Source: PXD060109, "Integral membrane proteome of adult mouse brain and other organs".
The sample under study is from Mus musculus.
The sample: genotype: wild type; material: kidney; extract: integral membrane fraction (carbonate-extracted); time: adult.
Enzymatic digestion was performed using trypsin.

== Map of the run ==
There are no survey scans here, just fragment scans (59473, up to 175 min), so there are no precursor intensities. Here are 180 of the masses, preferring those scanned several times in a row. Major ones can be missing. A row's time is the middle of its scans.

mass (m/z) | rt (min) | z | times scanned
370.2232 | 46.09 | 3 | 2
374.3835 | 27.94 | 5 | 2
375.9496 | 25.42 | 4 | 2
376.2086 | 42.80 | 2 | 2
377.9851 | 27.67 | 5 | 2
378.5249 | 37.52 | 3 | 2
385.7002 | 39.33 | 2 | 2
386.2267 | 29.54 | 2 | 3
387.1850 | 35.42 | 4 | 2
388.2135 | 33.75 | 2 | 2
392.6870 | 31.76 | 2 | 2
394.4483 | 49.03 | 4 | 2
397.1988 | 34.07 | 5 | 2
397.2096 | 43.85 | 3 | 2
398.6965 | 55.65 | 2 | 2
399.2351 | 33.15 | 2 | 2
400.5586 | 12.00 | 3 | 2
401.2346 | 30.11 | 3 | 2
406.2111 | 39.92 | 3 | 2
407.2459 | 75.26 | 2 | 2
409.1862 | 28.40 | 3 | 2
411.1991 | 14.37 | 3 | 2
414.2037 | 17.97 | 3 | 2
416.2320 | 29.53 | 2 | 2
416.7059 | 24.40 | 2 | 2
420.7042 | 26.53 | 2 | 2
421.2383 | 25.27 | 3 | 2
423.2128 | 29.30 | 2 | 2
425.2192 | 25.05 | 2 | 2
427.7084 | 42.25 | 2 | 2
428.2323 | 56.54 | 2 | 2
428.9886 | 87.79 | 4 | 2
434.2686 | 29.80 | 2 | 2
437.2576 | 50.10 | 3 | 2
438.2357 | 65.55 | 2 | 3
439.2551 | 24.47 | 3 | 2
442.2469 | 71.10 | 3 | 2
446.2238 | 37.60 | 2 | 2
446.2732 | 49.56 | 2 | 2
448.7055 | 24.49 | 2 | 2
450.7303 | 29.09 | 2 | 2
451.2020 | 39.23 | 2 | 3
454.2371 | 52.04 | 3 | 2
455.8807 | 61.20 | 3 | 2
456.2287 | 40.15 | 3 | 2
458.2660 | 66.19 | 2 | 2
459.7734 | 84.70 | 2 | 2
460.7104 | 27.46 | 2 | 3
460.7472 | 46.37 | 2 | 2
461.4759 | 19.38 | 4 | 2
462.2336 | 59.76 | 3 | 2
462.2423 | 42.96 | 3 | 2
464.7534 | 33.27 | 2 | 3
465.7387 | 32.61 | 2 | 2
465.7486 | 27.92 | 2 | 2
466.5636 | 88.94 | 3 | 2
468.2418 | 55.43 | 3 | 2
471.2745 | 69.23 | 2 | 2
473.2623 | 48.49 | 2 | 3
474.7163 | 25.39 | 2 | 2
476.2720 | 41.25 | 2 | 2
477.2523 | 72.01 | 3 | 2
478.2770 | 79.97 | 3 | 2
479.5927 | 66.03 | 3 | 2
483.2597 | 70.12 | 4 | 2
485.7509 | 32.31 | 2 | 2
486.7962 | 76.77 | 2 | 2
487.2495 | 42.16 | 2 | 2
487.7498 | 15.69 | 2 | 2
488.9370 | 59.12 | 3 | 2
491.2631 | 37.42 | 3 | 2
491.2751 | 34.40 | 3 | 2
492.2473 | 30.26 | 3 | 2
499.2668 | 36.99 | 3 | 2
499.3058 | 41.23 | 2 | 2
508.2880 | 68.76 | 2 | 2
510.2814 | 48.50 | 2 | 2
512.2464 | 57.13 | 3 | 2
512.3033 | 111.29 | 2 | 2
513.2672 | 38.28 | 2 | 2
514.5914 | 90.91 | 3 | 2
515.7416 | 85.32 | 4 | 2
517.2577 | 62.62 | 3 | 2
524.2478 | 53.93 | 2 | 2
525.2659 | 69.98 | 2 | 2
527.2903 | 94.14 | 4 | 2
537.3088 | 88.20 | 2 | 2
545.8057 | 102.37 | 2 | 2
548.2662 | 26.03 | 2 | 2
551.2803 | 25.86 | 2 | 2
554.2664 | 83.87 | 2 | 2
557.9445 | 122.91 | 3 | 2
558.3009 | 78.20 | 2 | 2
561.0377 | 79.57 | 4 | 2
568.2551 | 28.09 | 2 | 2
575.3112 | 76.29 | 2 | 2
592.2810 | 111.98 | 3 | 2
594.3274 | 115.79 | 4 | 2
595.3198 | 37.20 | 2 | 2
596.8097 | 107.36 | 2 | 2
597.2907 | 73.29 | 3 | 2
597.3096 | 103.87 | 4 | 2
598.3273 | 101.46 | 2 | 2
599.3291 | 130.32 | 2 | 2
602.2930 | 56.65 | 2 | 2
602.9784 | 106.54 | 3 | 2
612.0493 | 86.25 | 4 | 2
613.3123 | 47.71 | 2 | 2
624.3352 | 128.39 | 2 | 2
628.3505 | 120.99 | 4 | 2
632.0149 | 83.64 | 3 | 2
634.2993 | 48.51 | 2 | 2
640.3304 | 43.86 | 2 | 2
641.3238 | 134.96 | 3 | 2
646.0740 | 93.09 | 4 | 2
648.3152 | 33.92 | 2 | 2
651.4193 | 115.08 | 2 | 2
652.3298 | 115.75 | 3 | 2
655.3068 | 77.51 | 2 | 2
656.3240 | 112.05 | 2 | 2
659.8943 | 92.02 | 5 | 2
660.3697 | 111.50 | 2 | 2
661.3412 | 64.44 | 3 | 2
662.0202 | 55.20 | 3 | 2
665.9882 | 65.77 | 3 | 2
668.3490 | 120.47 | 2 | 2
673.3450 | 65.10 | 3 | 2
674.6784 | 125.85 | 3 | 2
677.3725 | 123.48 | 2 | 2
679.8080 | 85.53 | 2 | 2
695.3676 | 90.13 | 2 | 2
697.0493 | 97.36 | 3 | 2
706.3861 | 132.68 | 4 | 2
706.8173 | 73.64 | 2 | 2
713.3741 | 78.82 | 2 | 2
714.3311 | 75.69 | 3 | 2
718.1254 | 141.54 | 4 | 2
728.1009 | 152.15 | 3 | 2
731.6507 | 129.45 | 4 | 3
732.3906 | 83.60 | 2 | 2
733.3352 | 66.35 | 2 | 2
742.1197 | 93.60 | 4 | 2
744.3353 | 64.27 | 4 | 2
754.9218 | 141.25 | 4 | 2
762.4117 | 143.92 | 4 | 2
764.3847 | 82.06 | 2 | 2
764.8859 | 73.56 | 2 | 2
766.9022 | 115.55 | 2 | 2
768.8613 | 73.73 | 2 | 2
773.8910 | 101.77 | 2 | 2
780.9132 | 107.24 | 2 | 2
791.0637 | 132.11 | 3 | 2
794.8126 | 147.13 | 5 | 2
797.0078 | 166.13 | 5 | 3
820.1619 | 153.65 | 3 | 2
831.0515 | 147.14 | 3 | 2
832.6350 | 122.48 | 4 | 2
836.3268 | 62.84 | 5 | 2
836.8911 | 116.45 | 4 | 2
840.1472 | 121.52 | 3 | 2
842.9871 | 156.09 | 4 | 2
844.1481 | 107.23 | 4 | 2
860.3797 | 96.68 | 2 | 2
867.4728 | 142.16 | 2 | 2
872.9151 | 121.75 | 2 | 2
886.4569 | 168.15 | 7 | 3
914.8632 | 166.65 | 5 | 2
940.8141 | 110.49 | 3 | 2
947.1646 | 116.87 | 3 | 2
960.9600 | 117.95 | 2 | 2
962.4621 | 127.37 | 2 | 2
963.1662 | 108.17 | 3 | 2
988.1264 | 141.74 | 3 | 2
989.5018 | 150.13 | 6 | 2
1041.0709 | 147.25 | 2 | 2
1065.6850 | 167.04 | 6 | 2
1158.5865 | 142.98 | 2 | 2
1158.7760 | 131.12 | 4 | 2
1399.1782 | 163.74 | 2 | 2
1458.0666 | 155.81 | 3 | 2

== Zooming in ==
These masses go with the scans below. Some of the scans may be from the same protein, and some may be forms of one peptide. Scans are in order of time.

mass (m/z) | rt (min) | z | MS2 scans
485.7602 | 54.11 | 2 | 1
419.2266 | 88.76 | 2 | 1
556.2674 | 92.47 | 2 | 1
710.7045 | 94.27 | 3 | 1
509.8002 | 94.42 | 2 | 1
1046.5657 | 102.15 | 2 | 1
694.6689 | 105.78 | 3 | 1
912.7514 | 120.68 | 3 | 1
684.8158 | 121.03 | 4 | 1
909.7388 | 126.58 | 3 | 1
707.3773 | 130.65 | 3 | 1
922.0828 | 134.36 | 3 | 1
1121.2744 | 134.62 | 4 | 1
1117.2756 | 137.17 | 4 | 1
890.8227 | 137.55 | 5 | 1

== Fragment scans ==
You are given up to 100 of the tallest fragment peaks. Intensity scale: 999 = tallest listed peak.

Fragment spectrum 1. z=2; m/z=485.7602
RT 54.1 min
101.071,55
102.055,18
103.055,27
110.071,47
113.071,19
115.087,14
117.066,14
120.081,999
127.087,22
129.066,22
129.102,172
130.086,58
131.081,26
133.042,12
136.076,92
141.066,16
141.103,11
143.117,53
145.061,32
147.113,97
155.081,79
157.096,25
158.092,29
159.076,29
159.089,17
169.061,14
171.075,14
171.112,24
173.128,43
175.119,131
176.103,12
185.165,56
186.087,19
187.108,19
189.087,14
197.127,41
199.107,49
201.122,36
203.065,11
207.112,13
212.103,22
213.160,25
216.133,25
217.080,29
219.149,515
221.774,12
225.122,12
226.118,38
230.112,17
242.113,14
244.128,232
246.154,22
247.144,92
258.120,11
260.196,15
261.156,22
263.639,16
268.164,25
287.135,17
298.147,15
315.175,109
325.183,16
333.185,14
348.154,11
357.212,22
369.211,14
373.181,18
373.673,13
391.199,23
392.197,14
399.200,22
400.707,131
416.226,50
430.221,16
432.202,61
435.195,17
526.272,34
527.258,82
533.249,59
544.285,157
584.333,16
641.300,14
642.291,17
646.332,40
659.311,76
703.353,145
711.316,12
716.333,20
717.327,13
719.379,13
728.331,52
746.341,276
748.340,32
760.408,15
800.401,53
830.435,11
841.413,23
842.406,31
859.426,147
Top candidate: AVPGLTPC[Carbamidomethyl]R
Reliability: good, 85%
Other contenders: none of these, speculative, 15%
Protein: Cytochrome b-c1 complex subunit 1, mitochondrial (Uqcrc1, Q9CZ13)
Ions assigned: {"y1": 175.119, "y3": 432.202, "y4": 533.249, "y5": 646.332, "y6": 703.353, "y7": 800.401, "y7^2": 400.707, "b2": 171.112, "b3": 268.164, "b4": 325.183, "y1-NH3": 158.092, "y4-H2O^2": 258.120, "y7-NH3^2": 392.197, "a2": 143.117, "imm C(cam)": 133.042}

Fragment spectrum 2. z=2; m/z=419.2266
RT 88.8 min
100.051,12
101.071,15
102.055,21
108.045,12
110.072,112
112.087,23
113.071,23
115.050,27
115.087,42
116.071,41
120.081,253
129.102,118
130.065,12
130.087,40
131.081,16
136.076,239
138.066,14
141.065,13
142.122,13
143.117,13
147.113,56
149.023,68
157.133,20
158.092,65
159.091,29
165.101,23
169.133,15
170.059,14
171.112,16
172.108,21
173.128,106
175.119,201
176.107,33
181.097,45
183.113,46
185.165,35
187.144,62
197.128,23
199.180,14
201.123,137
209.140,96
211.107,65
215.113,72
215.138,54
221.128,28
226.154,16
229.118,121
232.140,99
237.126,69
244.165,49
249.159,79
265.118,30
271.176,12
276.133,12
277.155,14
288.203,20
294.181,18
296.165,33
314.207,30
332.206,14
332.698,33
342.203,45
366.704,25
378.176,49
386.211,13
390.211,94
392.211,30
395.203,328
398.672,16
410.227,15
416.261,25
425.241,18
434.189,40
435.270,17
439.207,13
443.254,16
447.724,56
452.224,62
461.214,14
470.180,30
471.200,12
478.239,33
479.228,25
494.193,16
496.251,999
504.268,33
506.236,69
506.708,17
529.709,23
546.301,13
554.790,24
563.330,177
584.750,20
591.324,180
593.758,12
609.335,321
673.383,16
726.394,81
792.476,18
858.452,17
Top candidate: [Formyl]-SLLTYGR
Reliability: good, 90%
Other contenders: none
Protein: Cytochrome b-c1 complex subunit 1, mitochondrial (Uqcrc1, Q9CZ13)
Ions assigned: {"y1": 175.119, "y2": 232.140, "y3": 395.203, "y4": 496.251, "y5": 609.335, "b2": 229.118, "b3": 342.203, "b4": 443.254, "y1-NH3": 158.092, "y2-NH3": 215.113, "y3-NH3": 378.176, "y4-H2O": 478.239, "y4-NH3": 479.228, "y5-H2O": 591.324, "y5-H2O^2": 296.165, "b2-H2O": 211.107, "b4-H2O": 425.241, "a2": 201.123, "a3": 314.207, "int(LT-CO)": 187.144, "int(LT-H2O)": 197.128, "int(LT)": 215.138, "int(TY)": 265.118, "imm R-NH3": 112.087, "imm Y": 136.076}

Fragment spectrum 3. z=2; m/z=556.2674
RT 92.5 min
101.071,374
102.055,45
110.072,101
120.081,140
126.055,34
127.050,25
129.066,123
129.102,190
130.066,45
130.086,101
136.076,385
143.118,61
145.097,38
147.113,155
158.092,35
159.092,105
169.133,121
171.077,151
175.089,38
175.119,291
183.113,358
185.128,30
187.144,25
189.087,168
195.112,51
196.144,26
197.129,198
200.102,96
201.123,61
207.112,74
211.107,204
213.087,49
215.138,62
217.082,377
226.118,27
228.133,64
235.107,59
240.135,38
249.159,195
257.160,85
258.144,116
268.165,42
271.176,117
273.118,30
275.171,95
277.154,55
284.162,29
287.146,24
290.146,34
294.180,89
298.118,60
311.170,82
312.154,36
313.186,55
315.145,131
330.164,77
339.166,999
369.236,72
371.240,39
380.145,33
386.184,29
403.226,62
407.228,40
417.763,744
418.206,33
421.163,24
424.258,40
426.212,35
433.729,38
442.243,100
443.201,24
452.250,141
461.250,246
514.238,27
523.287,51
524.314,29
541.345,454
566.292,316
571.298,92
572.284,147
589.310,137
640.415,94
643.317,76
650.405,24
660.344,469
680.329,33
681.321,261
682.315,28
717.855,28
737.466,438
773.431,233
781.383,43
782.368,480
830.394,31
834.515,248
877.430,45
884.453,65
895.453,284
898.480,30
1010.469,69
Top candidate: TDLTDYLN[Deamidated]R
Reliability: firm, 99%
Other contenders: none
Protein: Cytochrome b-c1 complex subunit 1, mitochondrial (Uqcrc1, Q9CZ13)
Ions assigned: {"y1": 175.119, "y2": 290.146, "y3": 403.226, "y4": 566.292, "y5": 681.321, "y6": 782.368, "y7": 895.453, "y8": 1010.469, "b2": 217.082, "b3": 330.164, "y1-NH3": 158.092, "y2-NH3": 273.118, "y7-H2O": 877.430, "b3-H2O": 312.154, "a2": 189.087, "int(TDY)": 380.145, "imm Y": 136.076}

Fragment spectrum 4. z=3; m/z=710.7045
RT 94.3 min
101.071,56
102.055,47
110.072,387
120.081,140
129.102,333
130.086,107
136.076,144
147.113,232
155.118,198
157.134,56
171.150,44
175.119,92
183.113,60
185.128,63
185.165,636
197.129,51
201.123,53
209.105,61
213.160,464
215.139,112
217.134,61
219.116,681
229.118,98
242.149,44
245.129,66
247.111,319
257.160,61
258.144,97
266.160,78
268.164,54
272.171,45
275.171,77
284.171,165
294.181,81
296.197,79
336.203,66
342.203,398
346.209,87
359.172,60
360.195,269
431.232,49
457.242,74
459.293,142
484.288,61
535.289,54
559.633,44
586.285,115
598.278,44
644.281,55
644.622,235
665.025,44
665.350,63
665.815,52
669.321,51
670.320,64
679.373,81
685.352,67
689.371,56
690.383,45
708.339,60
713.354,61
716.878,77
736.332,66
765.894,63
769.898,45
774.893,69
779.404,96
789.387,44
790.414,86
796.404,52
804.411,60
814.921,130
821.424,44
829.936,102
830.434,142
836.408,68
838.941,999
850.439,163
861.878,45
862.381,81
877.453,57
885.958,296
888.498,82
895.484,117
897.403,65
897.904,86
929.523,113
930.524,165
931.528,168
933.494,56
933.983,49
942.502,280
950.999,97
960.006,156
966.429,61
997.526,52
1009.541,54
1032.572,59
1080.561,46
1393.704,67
Top candidate: M[Oxidation]VLAAAGGVEHQQLLDLAQK and a sodium ion in place of a proton (+21.982 Da), position not fixed by the fragments
Reliability: good, 90%
Other contenders: none
Protein: Cytochrome b-c1 complex subunit 1, mitochondrial (Uqcrc1, Q9CZ13)
Ions assigned: {"y1": 147.113, "y2": 275.171, "y3": 346.209, "y4": 459.293, "y14^2": 779.404, "y15^2": 814.921, "y16^2": 850.439, "y17^2": 885.958, "y18^2": 942.502, "b2": 247.111, "b3": 360.195, "b4": 431.232, "b13^2": 665.815, "b16^2": 836.408, "y1-H2O": 129.102, "y1-NH3": 130.086, "y2-H2O": 257.160, "y2-NH3": 258.144, "y17-NH3^2": 877.453, "y18-H2O^2": 933.494, "y18-NH3^2": 933.983, "b2-CH4SO": 183.113, "b3-CH4SO": 296.197, "b14-H2O^2": 713.354, "b15-H2O^2": 769.898, "a2": 219.116, "p-CH4SO^3": 689.371, "int(LLD)": 342.203, "imm Q": 101.071, "imm H": 110.072}

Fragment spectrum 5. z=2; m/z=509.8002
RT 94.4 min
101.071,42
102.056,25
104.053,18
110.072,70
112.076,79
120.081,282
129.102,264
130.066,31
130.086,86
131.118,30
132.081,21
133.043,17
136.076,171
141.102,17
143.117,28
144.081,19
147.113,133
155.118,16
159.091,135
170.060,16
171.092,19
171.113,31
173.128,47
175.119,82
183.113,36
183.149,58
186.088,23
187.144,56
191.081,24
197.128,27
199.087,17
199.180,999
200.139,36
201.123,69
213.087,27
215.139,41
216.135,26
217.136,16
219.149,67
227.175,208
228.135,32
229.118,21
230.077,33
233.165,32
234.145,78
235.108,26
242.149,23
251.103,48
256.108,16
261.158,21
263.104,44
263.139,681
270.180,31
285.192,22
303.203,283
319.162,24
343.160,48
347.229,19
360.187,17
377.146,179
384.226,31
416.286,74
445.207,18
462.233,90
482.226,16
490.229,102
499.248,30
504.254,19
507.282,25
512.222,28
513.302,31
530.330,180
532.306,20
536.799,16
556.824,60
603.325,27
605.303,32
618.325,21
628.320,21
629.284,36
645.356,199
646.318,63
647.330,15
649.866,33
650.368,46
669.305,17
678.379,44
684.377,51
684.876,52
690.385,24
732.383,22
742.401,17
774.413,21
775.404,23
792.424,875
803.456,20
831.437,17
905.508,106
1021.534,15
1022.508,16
Top candidate: not identified

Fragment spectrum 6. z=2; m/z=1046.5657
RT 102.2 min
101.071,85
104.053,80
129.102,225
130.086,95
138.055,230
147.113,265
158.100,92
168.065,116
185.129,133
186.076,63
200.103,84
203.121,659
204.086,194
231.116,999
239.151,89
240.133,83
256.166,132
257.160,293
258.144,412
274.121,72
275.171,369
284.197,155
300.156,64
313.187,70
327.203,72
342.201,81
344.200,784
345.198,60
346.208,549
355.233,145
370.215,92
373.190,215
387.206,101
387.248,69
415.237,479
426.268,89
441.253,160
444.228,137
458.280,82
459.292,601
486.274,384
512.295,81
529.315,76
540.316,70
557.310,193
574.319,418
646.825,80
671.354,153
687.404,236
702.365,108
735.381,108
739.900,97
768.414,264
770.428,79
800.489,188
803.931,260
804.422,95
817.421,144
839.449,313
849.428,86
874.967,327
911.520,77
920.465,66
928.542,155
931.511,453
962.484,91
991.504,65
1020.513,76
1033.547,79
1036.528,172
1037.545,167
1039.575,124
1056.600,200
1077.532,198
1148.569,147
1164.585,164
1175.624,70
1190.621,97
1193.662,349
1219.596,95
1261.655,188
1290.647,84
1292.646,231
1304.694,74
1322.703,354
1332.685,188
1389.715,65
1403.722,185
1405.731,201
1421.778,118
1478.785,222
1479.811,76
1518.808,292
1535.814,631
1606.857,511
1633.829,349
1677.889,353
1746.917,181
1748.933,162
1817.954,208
Against scan 4, this peptide measures about 37.97 Da lighter. Recurring here: scan 4's y1, y2, y3 and y4. Shifted by that mass, divided by the ion's charge: that scan's b13^2 to 646.825, b16^2 to 817.421.
Top candidate: MVLAAAGGVEHQQLLDLAQK
Reliability: firm, 99%
Other contenders: none
Protein: Cytochrome b-c1 complex subunit 1, mitochondrial (Uqcrc1, Q9CZ13)
Ions assigned: {"y1": 147.113, "y2": 275.171, "y3": 346.208, "y4": 459.292, "y5": 574.319, "y6": 687.404, "y7": 800.489, "y8": 928.542, "y9": 1056.600, "y10": 1193.662, "y11": 1322.703, "y12": 1421.778, "y13": 1478.785, "y13^2": 739.900, "y14": 1535.814, "y14^2": 768.414, "y15": 1606.857, "y15^2": 803.931, "y16": 1677.889, "y16^2": 839.449, "y17": 1748.933, "y17^2": 874.967, "y18^2": 931.511, "b2": 231.116, "b3": 344.200, "b4": 415.237, "b5": 486.274, "b6": 557.310, "b8": 671.354, "b9": 770.428, "b11": 1036.528, "b12": 1164.585, "b13": 1292.646, "b13^2": 646.825, "b14": 1405.731, "b15": 1518.808, "b16": 1633.829, "b16^2": 817.421, "b17": 1746.917, "b18": 1817.954, "y1-H2O": 129.102, "y1-NH3": 130.086, "y2-H2O": 257.160, "y2-NH3": 258.144, "y8-NH3": 911.520, "y9-NH3": 1039.575, "y11-H2O": 1304.694, "a2": 203.121, "a5": 458.280, "a6": 529.315, "int(LA)": 185.129, "int(AQ)": 200.103, "int(LAA)": 256.166, "int(VLA)": 284.197, "int(DLA)": 300.156, "int(LAQ)": 313.187, "int(LAAA)": 327.203, "int(LLD)": 342.201, "int(QLL)": 355.233, "imm Q": 101.071, "imm M": 104.053}

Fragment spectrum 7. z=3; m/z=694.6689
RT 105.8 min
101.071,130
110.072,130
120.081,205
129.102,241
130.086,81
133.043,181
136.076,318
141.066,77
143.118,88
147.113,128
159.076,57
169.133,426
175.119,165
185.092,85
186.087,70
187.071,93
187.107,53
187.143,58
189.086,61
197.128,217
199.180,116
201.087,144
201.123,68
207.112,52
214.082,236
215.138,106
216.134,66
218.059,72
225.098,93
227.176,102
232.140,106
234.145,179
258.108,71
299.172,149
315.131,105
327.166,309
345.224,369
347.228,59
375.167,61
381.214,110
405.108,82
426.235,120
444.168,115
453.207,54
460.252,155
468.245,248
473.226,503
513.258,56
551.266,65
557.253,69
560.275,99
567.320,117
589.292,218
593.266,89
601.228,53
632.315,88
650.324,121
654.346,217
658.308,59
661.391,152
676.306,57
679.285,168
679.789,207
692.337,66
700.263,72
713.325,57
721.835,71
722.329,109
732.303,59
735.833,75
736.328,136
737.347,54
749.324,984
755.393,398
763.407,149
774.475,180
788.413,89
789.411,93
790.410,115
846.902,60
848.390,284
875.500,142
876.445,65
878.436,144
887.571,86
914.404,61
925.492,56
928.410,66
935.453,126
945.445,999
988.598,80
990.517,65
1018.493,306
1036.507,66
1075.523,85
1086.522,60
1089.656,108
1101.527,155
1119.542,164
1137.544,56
Top candidate: [Formyl]-NALVSHLDGTTPVC[Carbamidomethyl]EDIGR
Reliability: fair, 80%
Other contenders: none of these, speculative, 20%
Protein: Cytochrome b-c1 complex subunit 1, mitochondrial (Uqcrc1, Q9CZ13), if the peptide is right
Ions assigned: {"y1": 175.119, "y2": 232.140, "y3": 345.224, "y4": 460.252, "y5": 589.292, "y6": 749.324, "y6^2": 375.167, "y7": 848.390, "y8": 945.445, "y8^2": 473.226, "b2": 214.082, "b3": 327.166, "b4": 426.235, "b6": 650.324, "b7": 763.407, "b8": 878.436, "b9": 935.453, "b10": 1036.507, "b11": 1137.544, "y6-NH3": 732.303, "y8-NH3": 928.410, "b6-H2O": 632.315, "b10-H2O": 1018.493, "b11-H2O": 1119.542, "b11-H2O^2": 560.275, "a2": 186.087, "a3": 299.172, "int(GT-H2O)": 141.066, "int(GT)": 159.076, "int(PV-CO)": 169.133, "int(VS)": 187.107, "int(PV)": 197.128, "int(SH)": 225.098, "int(C[Carbamidomethyl]ED)": 405.108, "int(SHLD)": 453.207, "int(PVC[Carbamidomethyl]ED)": 601.228, "imm H": 110.072, "imm C(cam)": 133.043}

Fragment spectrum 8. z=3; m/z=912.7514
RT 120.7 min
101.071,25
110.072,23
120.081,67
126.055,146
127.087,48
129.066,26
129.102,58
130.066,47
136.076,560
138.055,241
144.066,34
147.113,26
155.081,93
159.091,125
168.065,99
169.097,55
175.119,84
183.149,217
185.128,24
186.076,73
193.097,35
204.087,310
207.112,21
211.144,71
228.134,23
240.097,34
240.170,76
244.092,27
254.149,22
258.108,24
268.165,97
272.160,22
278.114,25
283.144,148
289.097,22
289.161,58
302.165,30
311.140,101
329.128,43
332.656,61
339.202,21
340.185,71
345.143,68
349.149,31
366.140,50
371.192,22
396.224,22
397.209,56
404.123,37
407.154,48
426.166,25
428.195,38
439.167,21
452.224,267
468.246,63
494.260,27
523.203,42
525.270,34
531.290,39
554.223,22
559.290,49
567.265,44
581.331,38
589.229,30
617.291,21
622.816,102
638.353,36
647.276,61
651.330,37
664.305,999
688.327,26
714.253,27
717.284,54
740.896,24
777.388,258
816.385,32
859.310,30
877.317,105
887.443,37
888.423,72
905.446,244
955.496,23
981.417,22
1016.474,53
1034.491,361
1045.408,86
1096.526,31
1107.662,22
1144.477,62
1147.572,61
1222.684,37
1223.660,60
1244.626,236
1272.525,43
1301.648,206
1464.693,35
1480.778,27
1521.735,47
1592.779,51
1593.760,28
Top candidate: YFYDQC[Carbamidomethyl]PAVAGYGPIEQLPDYNR
Reliability: firm, 99%
Other contenders: none
Protein: Cytochrome b-c1 complex subunit 1, mitochondrial (Uqcrc1, Q9CZ13)
Ions assigned: {"y1": 175.119, "y2": 289.161, "y3": 452.224, "y5": 664.305, "y5^2": 332.656, "y6": 777.388, "y7": 905.446, "y8": 1034.491, "y9": 1147.572, "y10": 1244.626, "y10^2": 622.816, "y11": 1301.648, "y11^2": 651.330, "y13": 1521.735, "y14": 1592.779, "b2": 311.140, "b4": 589.229, "b5": 717.284, "b6": 877.317, "b8": 1045.408, "b9": 1144.477, "b11": 1272.525, "y5-NH3": 647.276, "y7-H2O": 887.443, "y7-NH3": 888.423, "y8-H2O": 1016.474, "b6-H2O": 859.310, "a2": 283.144, "int(GP-CO)": 127.087, "int(AG)": 129.066, "int(GP)": 155.081, "int(PA)": 169.097, "int(PI-CO)": 183.149, "int(PI)": 211.144, "int(VAG)": 228.134, "int(EQ-H2O)": 240.097, "int(DQ)": 244.092, "int(EQ)": 258.108, "int(PAV)": 268.165, "int(YN)": 278.114, "int(QC[Carbamidomethyl])": 289.097, "int(C[Carbamidomethyl]PA)": 329.128, "int(QLP)": 339.202, "int(PIE)": 340.185, "int(AGYG)": 349.149, "int(IEQ)": 371.192, "int(PAVAG)": 396.224, "int(GPIE)": 397.209, "int(DQC[Carbamidomethyl])": 404.123, "int(YDQ)": 407.154, "int(FYD)": 426.166, "int(C[Carbamidomethyl]PAV)": 428.195, "int(PIEQ)": 468.246, "int(FYDQ)": 554.223, "int(PAVAGY)": 559.290, "int(PIEQL)": 581.331, "imm Q": 101.071, "imm F": 120.081, "imm Y": 136.076}

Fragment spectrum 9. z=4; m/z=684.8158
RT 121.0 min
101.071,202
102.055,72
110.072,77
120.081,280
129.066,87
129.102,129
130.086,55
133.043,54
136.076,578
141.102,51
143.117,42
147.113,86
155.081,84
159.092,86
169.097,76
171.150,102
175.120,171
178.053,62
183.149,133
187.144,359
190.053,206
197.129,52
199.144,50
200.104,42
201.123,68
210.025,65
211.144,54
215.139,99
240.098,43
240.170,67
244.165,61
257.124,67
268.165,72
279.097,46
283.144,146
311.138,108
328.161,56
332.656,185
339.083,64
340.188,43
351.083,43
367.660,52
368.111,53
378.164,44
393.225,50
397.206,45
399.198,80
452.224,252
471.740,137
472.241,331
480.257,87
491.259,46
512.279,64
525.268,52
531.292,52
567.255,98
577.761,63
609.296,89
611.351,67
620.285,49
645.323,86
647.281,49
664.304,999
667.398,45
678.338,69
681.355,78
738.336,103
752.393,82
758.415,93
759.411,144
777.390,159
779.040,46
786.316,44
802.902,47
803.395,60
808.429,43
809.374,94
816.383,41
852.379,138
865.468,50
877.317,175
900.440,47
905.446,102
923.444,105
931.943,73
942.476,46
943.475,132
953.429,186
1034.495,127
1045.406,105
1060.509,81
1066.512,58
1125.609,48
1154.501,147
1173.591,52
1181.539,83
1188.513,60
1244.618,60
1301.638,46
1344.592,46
The same neutral mass as scan 8, in a different charge state and at about the same time. Recurring here: that scan's y3, y5, y5^2, y6, y7, y8, y10 and y11.
Top candidate: YFYDQC[Carbamidomethyl]PAVAGYGPIEQLPDYNR
Reliability: firm, 99%
Other contenders: none
Protein: Cytochrome b-c1 complex subunit 1, mitochondrial (Uqcrc1, Q9CZ13)
Ions assigned: {"y1": 175.120, "y3": 452.224, "y4": 567.255, "y5": 664.304, "y5^2": 332.656, "y6": 777.390, "y7": 905.446, "y8": 1034.495, "y10": 1244.618, "y11": 1301.638, "b2": 311.138, "b6": 877.317, "b8": 1045.406, "y5-NH3": 647.281, "a2": 283.144, "int(PAV)": 268.165, "int(PIE)": 340.188, "int(GPIE)": 397.206, "imm Q": 101.071, "imm E": 102.055, "imm F": 120.081, "imm C(cam)": 133.043, "imm Y": 136.076}

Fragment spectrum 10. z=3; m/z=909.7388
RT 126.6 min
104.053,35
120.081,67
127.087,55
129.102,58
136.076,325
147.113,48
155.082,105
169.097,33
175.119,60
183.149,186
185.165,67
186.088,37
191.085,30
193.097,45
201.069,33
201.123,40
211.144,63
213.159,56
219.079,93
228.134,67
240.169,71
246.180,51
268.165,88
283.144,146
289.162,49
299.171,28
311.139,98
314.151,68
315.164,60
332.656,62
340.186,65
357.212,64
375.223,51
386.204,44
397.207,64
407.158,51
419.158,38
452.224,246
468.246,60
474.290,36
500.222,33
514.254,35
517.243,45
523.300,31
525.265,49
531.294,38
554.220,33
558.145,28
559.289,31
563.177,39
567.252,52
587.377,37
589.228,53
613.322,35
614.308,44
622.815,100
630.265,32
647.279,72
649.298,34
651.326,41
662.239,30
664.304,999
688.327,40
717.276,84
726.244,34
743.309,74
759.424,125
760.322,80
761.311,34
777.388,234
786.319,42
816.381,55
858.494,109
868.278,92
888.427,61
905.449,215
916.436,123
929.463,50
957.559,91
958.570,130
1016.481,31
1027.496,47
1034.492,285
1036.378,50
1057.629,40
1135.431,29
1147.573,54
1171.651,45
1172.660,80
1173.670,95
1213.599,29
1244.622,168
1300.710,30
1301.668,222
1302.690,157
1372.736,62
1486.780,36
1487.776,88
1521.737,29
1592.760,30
Compared with scan 8, this peptide measures about 9.04 Da lighter. The peaks in common include scan 8's y7, y8, y9, y10, y10^2, y11^2, y13 and y14. Moved by the same mass: scan 8's b6 to 868.278, b8 to 1036.378, b9 to 1135.431.
Top candidate: YFYDQC[Trioxidation]PAVAGYGPIEQLPDYNR
Reliability: good, 90%
Other contenders: none
Protein: Cytochrome b-c1 complex subunit 1, mitochondrial (Uqcrc1, Q9CZ13)
Ions assigned: {"y1": 175.119, "y2": 289.162, "y3": 452.224, "y4": 567.252, "y5": 664.304, "y5^2": 332.656, "y6": 777.388, "y7": 905.449, "y8": 1034.492, "y9": 1147.573, "y10": 1244.622, "y10^2": 622.815, "y11^2": 651.326, "y13": 1521.737, "y14": 1592.760, "b2": 311.139, "b4": 589.228, "b6": 868.278, "b8": 1036.378, "b9": 1135.431, "y5-NH3": 647.279, "y7-NH3": 888.427, "y8-H2O": 1016.481, "y10-NH3^2": 614.308, "a2": 283.144, "int(GP-CO)": 127.087, "int(GP)": 155.082, "int(PA)": 169.097, "int(PI-CO)": 183.149, "int(PI)": 211.144, "int(VAG)": 228.134, "int(PAV)": 268.165, "int(AVAG)": 299.171, "int(PIE)": 340.186, "int(GPIE)": 397.207, "int(YDQ)": 407.158, "int(C[Trioxidation]PAV)": 419.158, "int(PIEQ)": 468.246, "int(FYDQ)": 554.220, "int(PAVAGY)": 559.289, "imm F": 120.081, "imm Y": 136.076}

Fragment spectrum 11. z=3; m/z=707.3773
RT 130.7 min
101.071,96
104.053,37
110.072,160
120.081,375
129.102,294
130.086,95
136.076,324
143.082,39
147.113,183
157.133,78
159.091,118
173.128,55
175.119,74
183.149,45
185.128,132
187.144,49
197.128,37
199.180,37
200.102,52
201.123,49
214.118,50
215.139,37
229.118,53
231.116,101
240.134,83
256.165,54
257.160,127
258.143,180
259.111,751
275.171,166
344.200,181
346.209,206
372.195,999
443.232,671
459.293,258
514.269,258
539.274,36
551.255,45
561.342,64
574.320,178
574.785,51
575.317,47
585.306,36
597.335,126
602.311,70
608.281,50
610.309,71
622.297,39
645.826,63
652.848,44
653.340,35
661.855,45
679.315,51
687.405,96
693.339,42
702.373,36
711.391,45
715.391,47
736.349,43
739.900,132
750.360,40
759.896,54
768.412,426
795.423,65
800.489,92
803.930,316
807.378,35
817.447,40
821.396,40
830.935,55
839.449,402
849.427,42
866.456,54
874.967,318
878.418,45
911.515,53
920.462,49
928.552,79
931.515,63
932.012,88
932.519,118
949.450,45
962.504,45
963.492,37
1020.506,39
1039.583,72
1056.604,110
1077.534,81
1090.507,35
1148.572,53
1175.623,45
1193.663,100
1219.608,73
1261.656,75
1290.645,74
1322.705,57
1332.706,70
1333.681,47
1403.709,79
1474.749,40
Compared with scan 6, the neutral mass is about 27.99 Da heavier. Shared peaks include scan 6's y10, y11, y13^2, y14^2, y15^2, y16^2, y17^2 and y18^2. Moved by the same mass: scan 6's b2 to 259.111, b3 to 372.195, b4 to 443.232, b5 to 514.269, b6 to 585.306.
Top candidate: [Formyl]-MVLAAAGGVEHQQLLDLAQK
Reliability: good, 90%
Other contenders: none
Protein: Cytochrome b-c1 complex subunit 1, mitochondrial (Uqcrc1, Q9CZ13)
Ions assigned: {"y1": 147.113, "y2": 275.171, "y3": 346.209, "y4": 459.293, "y5": 574.320, "y6": 687.405, "y7": 800.489, "y8": 928.552, "y9": 1056.604, "y10": 1193.663, "y10^2": 597.335, "y11": 1322.705, "y11^2": 661.855, "y12^2": 711.391, "y13^2": 739.900, "y14^2": 768.412, "y15^2": 803.930, "y16^2": 839.449, "y17^2": 874.967, "y18^2": 931.515, "b2": 259.111, "b3": 372.195, "b4": 443.232, "b5": 514.269, "b6": 585.306, "y1-H2O": 129.102, "y1-NH3": 130.086, "y2-H2O": 257.160, "y2-NH3": 258.143, "y8-NH3": 911.515, "y9-NH3": 1039.583, "y11-H2O^2": 652.848, "y11-NH3^2": 653.340, "y14-NH3^2": 759.896, "y15-NH3^2": 795.423, "y16-NH3^2": 830.935, "y17-NH3^2": 866.456, "a2": 231.116, "int(AA)": 143.082, "int(LA-CO)": 157.133, "int(LA)": 185.128, "int(AQ)": 200.102, "int(VE-CO)": 201.123, "int(AAA)": 214.118, "int(VE)": 229.118, "int(LAA)": 256.165, "imm Q": 101.071, "imm M": 104.053, "imm H": 110.072, "y18^2 M+1": 932.012, "y18^2 M+2": 932.519}

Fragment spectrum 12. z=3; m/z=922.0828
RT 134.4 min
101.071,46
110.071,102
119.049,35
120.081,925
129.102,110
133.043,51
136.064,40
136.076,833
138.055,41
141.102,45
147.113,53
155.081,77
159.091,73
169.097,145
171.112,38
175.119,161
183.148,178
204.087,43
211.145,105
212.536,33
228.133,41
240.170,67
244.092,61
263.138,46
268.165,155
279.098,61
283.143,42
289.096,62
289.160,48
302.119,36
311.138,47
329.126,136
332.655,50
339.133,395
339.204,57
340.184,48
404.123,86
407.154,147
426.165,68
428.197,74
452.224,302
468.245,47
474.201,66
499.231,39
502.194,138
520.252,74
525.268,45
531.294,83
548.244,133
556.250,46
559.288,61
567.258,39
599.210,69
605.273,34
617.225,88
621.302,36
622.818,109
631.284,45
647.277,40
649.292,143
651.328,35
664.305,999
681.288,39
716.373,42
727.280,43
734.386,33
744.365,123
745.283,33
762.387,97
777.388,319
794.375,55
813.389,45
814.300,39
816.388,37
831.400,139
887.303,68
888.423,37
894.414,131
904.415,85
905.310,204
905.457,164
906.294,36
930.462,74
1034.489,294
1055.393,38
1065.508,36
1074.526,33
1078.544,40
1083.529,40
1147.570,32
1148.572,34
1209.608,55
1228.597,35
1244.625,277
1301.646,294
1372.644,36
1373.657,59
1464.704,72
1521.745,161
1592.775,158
Relative to scan 9, the neutral mass is about 27.99 Da heavier. Recurring here: scan 9's y4, y5, y5^2, y6, y7, y8, y10 and y11. Moved by the same mass: that scan's b2 to 339.133, b6 to 905.310.
Top candidate: [Formyl]-YFYDQC[Carbamidomethyl]PAVAGYGPIEQLPDYNR
Reliability: good, 85%
Other contenders: none of these, speculative, 15%
Protein: Cytochrome b-c1 complex subunit 1, mitochondrial (Uqcrc1, Q9CZ13)
Ions assigned: {"y1": 175.119, "y2": 289.160, "y3": 452.224, "y4": 567.258, "y5": 664.305, "y5^2": 332.655, "y6": 777.388, "y7": 905.457, "y8": 1034.489, "y9": 1147.570, "y10": 1244.625, "y10^2": 622.818, "y11": 1301.646, "y11^2": 651.328, "y12": 1464.704, "y13": 1521.745, "y14": 1592.775, "y17^2": 930.462, "y19^2": 1074.526, "b2": 339.133, "b3": 502.194, "b4": 617.225, "b5": 745.283, "b6": 905.310, "y5-NH3": 647.277, "y7-NH3": 888.423, "y19-H2O^2": 1065.508, "b4-H2O": 599.210, "b5-H2O": 727.280, "b6-H2O": 887.303, "b8-H2O": 1055.393, "a2": 311.138, "a3": 474.201, "int(PA-CO)": 141.102, "int(GP)": 155.081, "int(PA)": 169.097, "int(AV)": 171.112, "int(PI-CO)": 183.148, "int(PI)": 211.145, "int(VAG)": 228.133, "int(DQ)": 244.092, "int(PAV)": 268.165, "int(YD)": 279.098, "int(QC[Carbamidomethyl])": 289.096, "int(C[Carbamidomethyl]PA)": 329.126, "int(QLP)": 339.204, "int(PIE)": 340.184, "int(DQC[Carbamidomethyl])": 404.123, "int(YDQ)": 407.154, "int(FYD)": 426.165, "int(C[Carbamidomethyl]PAV)": 428.197, "int(PIEQ)": 468.245, "int(PAVAGY)": 559.288, "imm Q": 101.071, "imm F": 120.081, "imm C(cam)": 133.043, "imm Y": 136.076, "y9 M+1": 1148.572}

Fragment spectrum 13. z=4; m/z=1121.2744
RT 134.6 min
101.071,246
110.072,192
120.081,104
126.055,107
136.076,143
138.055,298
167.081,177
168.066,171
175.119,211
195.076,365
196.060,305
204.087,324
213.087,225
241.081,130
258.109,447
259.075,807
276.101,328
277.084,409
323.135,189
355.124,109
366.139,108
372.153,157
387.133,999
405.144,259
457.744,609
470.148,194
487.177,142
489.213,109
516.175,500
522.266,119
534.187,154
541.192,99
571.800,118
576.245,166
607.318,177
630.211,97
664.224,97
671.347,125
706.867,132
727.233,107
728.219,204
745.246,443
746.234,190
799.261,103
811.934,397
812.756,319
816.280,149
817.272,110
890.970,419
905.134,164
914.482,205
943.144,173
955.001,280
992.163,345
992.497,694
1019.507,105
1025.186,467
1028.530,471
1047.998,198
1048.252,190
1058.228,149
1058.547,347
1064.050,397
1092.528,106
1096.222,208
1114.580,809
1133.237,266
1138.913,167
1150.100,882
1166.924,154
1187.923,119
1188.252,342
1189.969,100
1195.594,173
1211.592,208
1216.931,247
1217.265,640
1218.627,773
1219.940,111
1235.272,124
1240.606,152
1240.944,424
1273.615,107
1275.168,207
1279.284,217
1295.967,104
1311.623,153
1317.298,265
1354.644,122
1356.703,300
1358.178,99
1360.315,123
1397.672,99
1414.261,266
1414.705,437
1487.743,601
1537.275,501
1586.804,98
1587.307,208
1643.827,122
Top candidate: EM[Oxidation]QENDASM[Oxidation]QNVVFDYLHATAFQGTPLAQAVEGPSENVRR
Reliability: firm, 99%
Other contenders: none
Protein: Cytochrome b-c1 complex subunit 1, mitochondrial (Uqcrc1, Q9CZ13)
Ions assigned: {"y1": 175.119, "y8": 914.482, "y8^2": 457.744, "y9^2": 522.266, "y10^2": 571.800, "y11^2": 607.318, "y12^2": 671.347, "y13^2": 706.867, "y15^2": 811.934, "y17^2": 890.970, "y18^2": 955.001, "y19^2": 1028.530, "y20^2": 1064.050, "y21^2": 1114.580, "y22^2": 1150.100, "y23^2": 1218.627, "y23^3": 812.756, "y24^2": 1275.168, "y25^2": 1356.703, "y26^3": 943.144, "y27^2": 1487.743, "y27^3": 992.163, "y28^2": 1537.275, "y28^3": 1025.186, "y29^2": 1586.804, "y30^2": 1643.827, "y30^3": 1096.222, "y31^3": 1138.913, "y32^3": 1187.923, "y33^3": 1216.931, "y34^3": 1240.606, "b2": 277.084, "b3": 405.144, "b4": 534.187, "b2-CH4SO": 213.087, "b2-H2O": 259.075, "b3-H2O": 387.133, "b4-H2O": 516.175, "b6-H2O": 745.246, "b6-NH3": 746.234, "b7-H2O": 816.280, "b7-NH3": 817.272, "int(QE)": 258.109, "int(M[Oxidation]Q)": 276.101, "int(QEN)": 372.153, "int(QEND)": 487.177, "int(M[Oxidation]QNV)": 489.213, "imm Q": 101.071, "imm H": 110.072, "imm F": 120.081, "imm Y": 136.076, "y27^3 M+1": 992.497, "y32^3 M+1": 1188.252, "y33^3 M+1": 1217.265, "y34^3 M+1": 1240.944, "y29^2 M+1": 1587.307}

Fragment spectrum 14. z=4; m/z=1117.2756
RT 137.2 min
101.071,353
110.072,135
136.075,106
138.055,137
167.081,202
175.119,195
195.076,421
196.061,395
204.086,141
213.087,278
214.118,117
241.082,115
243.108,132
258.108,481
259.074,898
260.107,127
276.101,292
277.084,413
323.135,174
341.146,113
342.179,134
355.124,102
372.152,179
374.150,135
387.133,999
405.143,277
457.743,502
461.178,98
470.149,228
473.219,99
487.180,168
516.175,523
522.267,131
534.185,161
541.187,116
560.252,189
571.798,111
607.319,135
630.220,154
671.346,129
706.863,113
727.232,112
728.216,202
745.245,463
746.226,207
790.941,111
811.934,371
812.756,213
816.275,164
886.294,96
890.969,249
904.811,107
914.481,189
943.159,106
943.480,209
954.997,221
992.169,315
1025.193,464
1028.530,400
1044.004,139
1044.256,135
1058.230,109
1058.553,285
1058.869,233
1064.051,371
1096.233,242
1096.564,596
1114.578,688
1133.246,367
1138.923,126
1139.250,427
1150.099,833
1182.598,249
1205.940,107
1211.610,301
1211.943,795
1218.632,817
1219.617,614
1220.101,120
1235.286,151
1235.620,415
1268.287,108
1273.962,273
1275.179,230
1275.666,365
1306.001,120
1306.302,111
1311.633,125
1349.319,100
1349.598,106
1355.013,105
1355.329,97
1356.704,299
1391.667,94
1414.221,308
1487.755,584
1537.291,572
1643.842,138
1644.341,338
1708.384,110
Relative to scan 13, the neutral mass is about 16.00 Da lighter. Shared peaks include scan 13's y26^3, y27^2, y27^3, y28^2, y28^3, y30^2, y30^3 and y31^3. Shifted by that mass, divided by the ion's charge: scan 13's y32^3 to 1182.598, y33^3 to 1211.610, y34^3 to 1235.286.
Top candidate: EM[Oxidation]QENDASMQNVVFDYLHATAFQGTPLAQAVEGPSENVRR
Reliability: firm, 99%
Other contenders: none
Protein: Cytochrome b-c1 complex subunit 1, mitochondrial (Uqcrc1, Q9CZ13)
Ions assigned: {"y1": 175.119, "y8": 914.481, "y8^2": 457.743, "y9^2": 522.267, "y10^2": 571.798, "y11^2": 607.319, "y12^2": 671.346, "y13^2": 706.863, "y15^2": 811.934, "y17^2": 890.969, "y18^2": 954.997, "y19^2": 1028.530, "y20^2": 1064.051, "y21^2": 1114.578, "y22^2": 1150.099, "y23^2": 1218.632, "y23^3": 812.756, "y24^2": 1275.179, "y25^2": 1356.704, "y25^3": 904.811, "y26^2": 1414.221, "y26^3": 943.159, "y27^2": 1487.755, "y27^3": 992.169, "y28^2": 1537.291, "y28^3": 1025.193, "y29^3": 1058.230, "y30^2": 1643.842, "y30^3": 1096.233, "y31^3": 1138.923, "y32^3": 1182.598, "y33^3": 1211.610, "y34^3": 1235.286, "y36^3": 1311.633, "b2": 277.084, "b3": 405.143, "b4": 534.185, "b2-CH4SO": 213.087, "b2-H2O": 259.074, "b3-CH4SO": 341.146, "b3-H2O": 387.133, "b4-H2O": 516.175, "b5-H2O": 630.220, "b6-H2O": 745.245, "b6-NH3": 746.226, "b7-H2O": 816.275, "int(NV)": 214.118, "int(QN)": 243.108, "int(QE)": 258.108, "int(MQ)": 260.107, "int(M[Oxidation]Q)": 276.101, "int(QNV)": 342.179, "int(QEN)": 372.152, "int(MQN)": 374.150, "int(MQNV)": 473.219, "int(QEND)": 487.180, "imm Q": 101.071, "imm H": 110.072, "imm Y": 136.075, "y30^3 M+1": 1096.564, "y31^3 M+1": 1139.250, "y33^3 M+1": 1211.943, "y34^3 M+1": 1235.620, "y30^2 M+1": 1644.341}

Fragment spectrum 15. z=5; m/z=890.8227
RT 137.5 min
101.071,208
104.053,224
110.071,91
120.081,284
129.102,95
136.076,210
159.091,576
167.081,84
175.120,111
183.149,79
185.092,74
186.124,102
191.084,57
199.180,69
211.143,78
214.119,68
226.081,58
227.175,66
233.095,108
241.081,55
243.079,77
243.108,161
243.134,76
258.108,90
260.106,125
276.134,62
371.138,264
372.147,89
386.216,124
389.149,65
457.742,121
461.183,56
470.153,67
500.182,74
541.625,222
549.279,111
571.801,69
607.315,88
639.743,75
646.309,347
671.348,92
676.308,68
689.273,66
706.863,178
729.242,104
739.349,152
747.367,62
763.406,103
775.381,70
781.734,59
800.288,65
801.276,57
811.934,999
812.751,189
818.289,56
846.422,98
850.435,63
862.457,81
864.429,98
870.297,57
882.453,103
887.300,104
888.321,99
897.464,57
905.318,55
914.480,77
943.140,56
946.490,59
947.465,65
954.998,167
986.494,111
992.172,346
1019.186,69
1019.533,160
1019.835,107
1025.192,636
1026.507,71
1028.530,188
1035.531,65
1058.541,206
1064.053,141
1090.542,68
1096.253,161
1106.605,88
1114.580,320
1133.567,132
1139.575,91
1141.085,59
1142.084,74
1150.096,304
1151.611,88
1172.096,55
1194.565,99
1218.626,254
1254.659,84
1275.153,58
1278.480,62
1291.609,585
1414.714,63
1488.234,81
Compared with scan 14, this peptide measures about 16.00 Da lighter. Recurring here: scan 14's y21^2, y22^2, y23^2, y23^3, y24^2, y26^3, y27^3 and y28^3. Shifted by that mass: that scan's b3 to 389.149.
Top candidate: EMQENDASMQNVVFDYLHATAFQGTPLAQAVEGPSENVRR
Reliability: firm, 99%
Other contenders: none
Protein: Cytochrome b-c1 complex subunit 1, mitochondrial (Uqcrc1, Q9CZ13)
Ions assigned: {"y1": 175.120, "y8": 914.480, "y8^2": 457.742, "y10^2": 571.801, "y11^2": 607.315, "y12^2": 671.348, "y13^2": 706.863, "y14^2": 763.406, "y15^2": 811.934, "y15^3": 541.625, "y16^2": 862.457, "y18^2": 954.998, "y19^2": 1028.530, "y20^2": 1064.053, "y21^2": 1114.580, "y22^2": 1150.096, "y23^2": 1218.626, "y23^3": 812.751, "y24^2": 1275.153, "y24^3": 850.435, "y26^3": 943.140, "y27^3": 992.172, "y28^3": 1025.192, "b3": 389.149, "b7": 818.289, "b8": 905.318, "b11": 1278.480, "y8-NH3": 897.464, "y9-NH3": 1026.507, "y17-NH3^2": 882.453, "y18-NH3^2": 946.490, "y19-H2O^2": 1019.533, "y22-H2O^2": 1141.085, "b2-H2O": 243.079, "b3-H2O": 371.138, "b4-H2O": 500.182, "b6-H2O": 729.242, "b7-H2O": 800.288, "b7-NH3": 801.276, "b8-NH3": 888.321, "a2": 233.095, "int(PS-H2O)": 167.081, "int(PL-CO)": 183.149, "int(PS)": 185.092, "int(NV-CO)": 186.124, "int(PL)": 211.143, "int(NV)": 214.119, "int(QN)": 243.108, "int(QE)": 258.108, "int(MQ)": 260.106, "int(FQ)": 276.134, "int(SMQN)": 461.183, "imm Q": 101.071, "imm M": 104.053, "imm H": 110.071, "imm F": 120.081, "imm Y": 136.076}

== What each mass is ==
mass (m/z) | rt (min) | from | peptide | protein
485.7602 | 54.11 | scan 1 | AVPGLTPC[Carbamidomethyl]R | Uqcrc1
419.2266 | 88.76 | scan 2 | [Formyl]-SLLTYGR | Uqcrc1
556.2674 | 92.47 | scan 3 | TDLTDYLN[Deamidated]R | Uqcrc1
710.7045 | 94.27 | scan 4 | M[Oxidation]VLAAAGGVEHQQLLDLAQK with a sodium ion in place of a proton (+21.982 Da) (unlocalised) | Uqcrc1
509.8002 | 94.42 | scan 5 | unknown | -
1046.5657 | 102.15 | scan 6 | MVLAAAGGVEHQQLLDLAQK | Uqcrc1
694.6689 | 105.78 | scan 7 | [Formyl]-NALVSHLDGTTPVC[Carbamidomethyl]EDIGR (uncertain) | Uqcrc1, if the peptide is right
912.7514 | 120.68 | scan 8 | YFYDQC[Carbamidomethyl]PAVAGYGPIEQLPDYNR | Uqcrc1
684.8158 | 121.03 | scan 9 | YFYDQC[Carbamidomethyl]PAVAGYGPIEQLPDYNR | Uqcrc1
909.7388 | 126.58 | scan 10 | YFYDQC[Trioxidation]PAVAGYGPIEQLPDYNR | Uqcrc1
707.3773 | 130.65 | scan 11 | [Formyl]-MVLAAAGGVEHQQLLDLAQK | Uqcrc1
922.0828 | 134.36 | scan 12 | [Formyl]-YFYDQC[Carbamidomethyl]PAVAGYGPIEQLPDYNR | Uqcrc1
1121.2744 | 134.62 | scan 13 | EM[Oxidation]QENDASM[Oxidation]QNVVFDYLHATAFQGTPLAQAVEGPSENVRR | Uqcrc1
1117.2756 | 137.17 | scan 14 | EM[Oxidation]QENDASMQNVVFDYLHATAFQGTPLAQAVEGPSENVRR | Uqcrc1
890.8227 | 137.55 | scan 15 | EMQENDASMQNVVFDYLHATAFQGTPLAQAVEGPSENVRR | Uqcrc1

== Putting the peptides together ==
- Scans 1, 2, 3, 4, 6, 8, 9, 10, 11, 12, 13, 14 and 15: 6 peptides of Cytochrome b-c1 complex subunit 1, mitochondrial (Uqcrc1, Q9CZ13). These scans cover residues 171-210, 214-222, 229-248, 261-269, 416-422 and 448-470 of its 480 residues. Scan 7 may belong here too.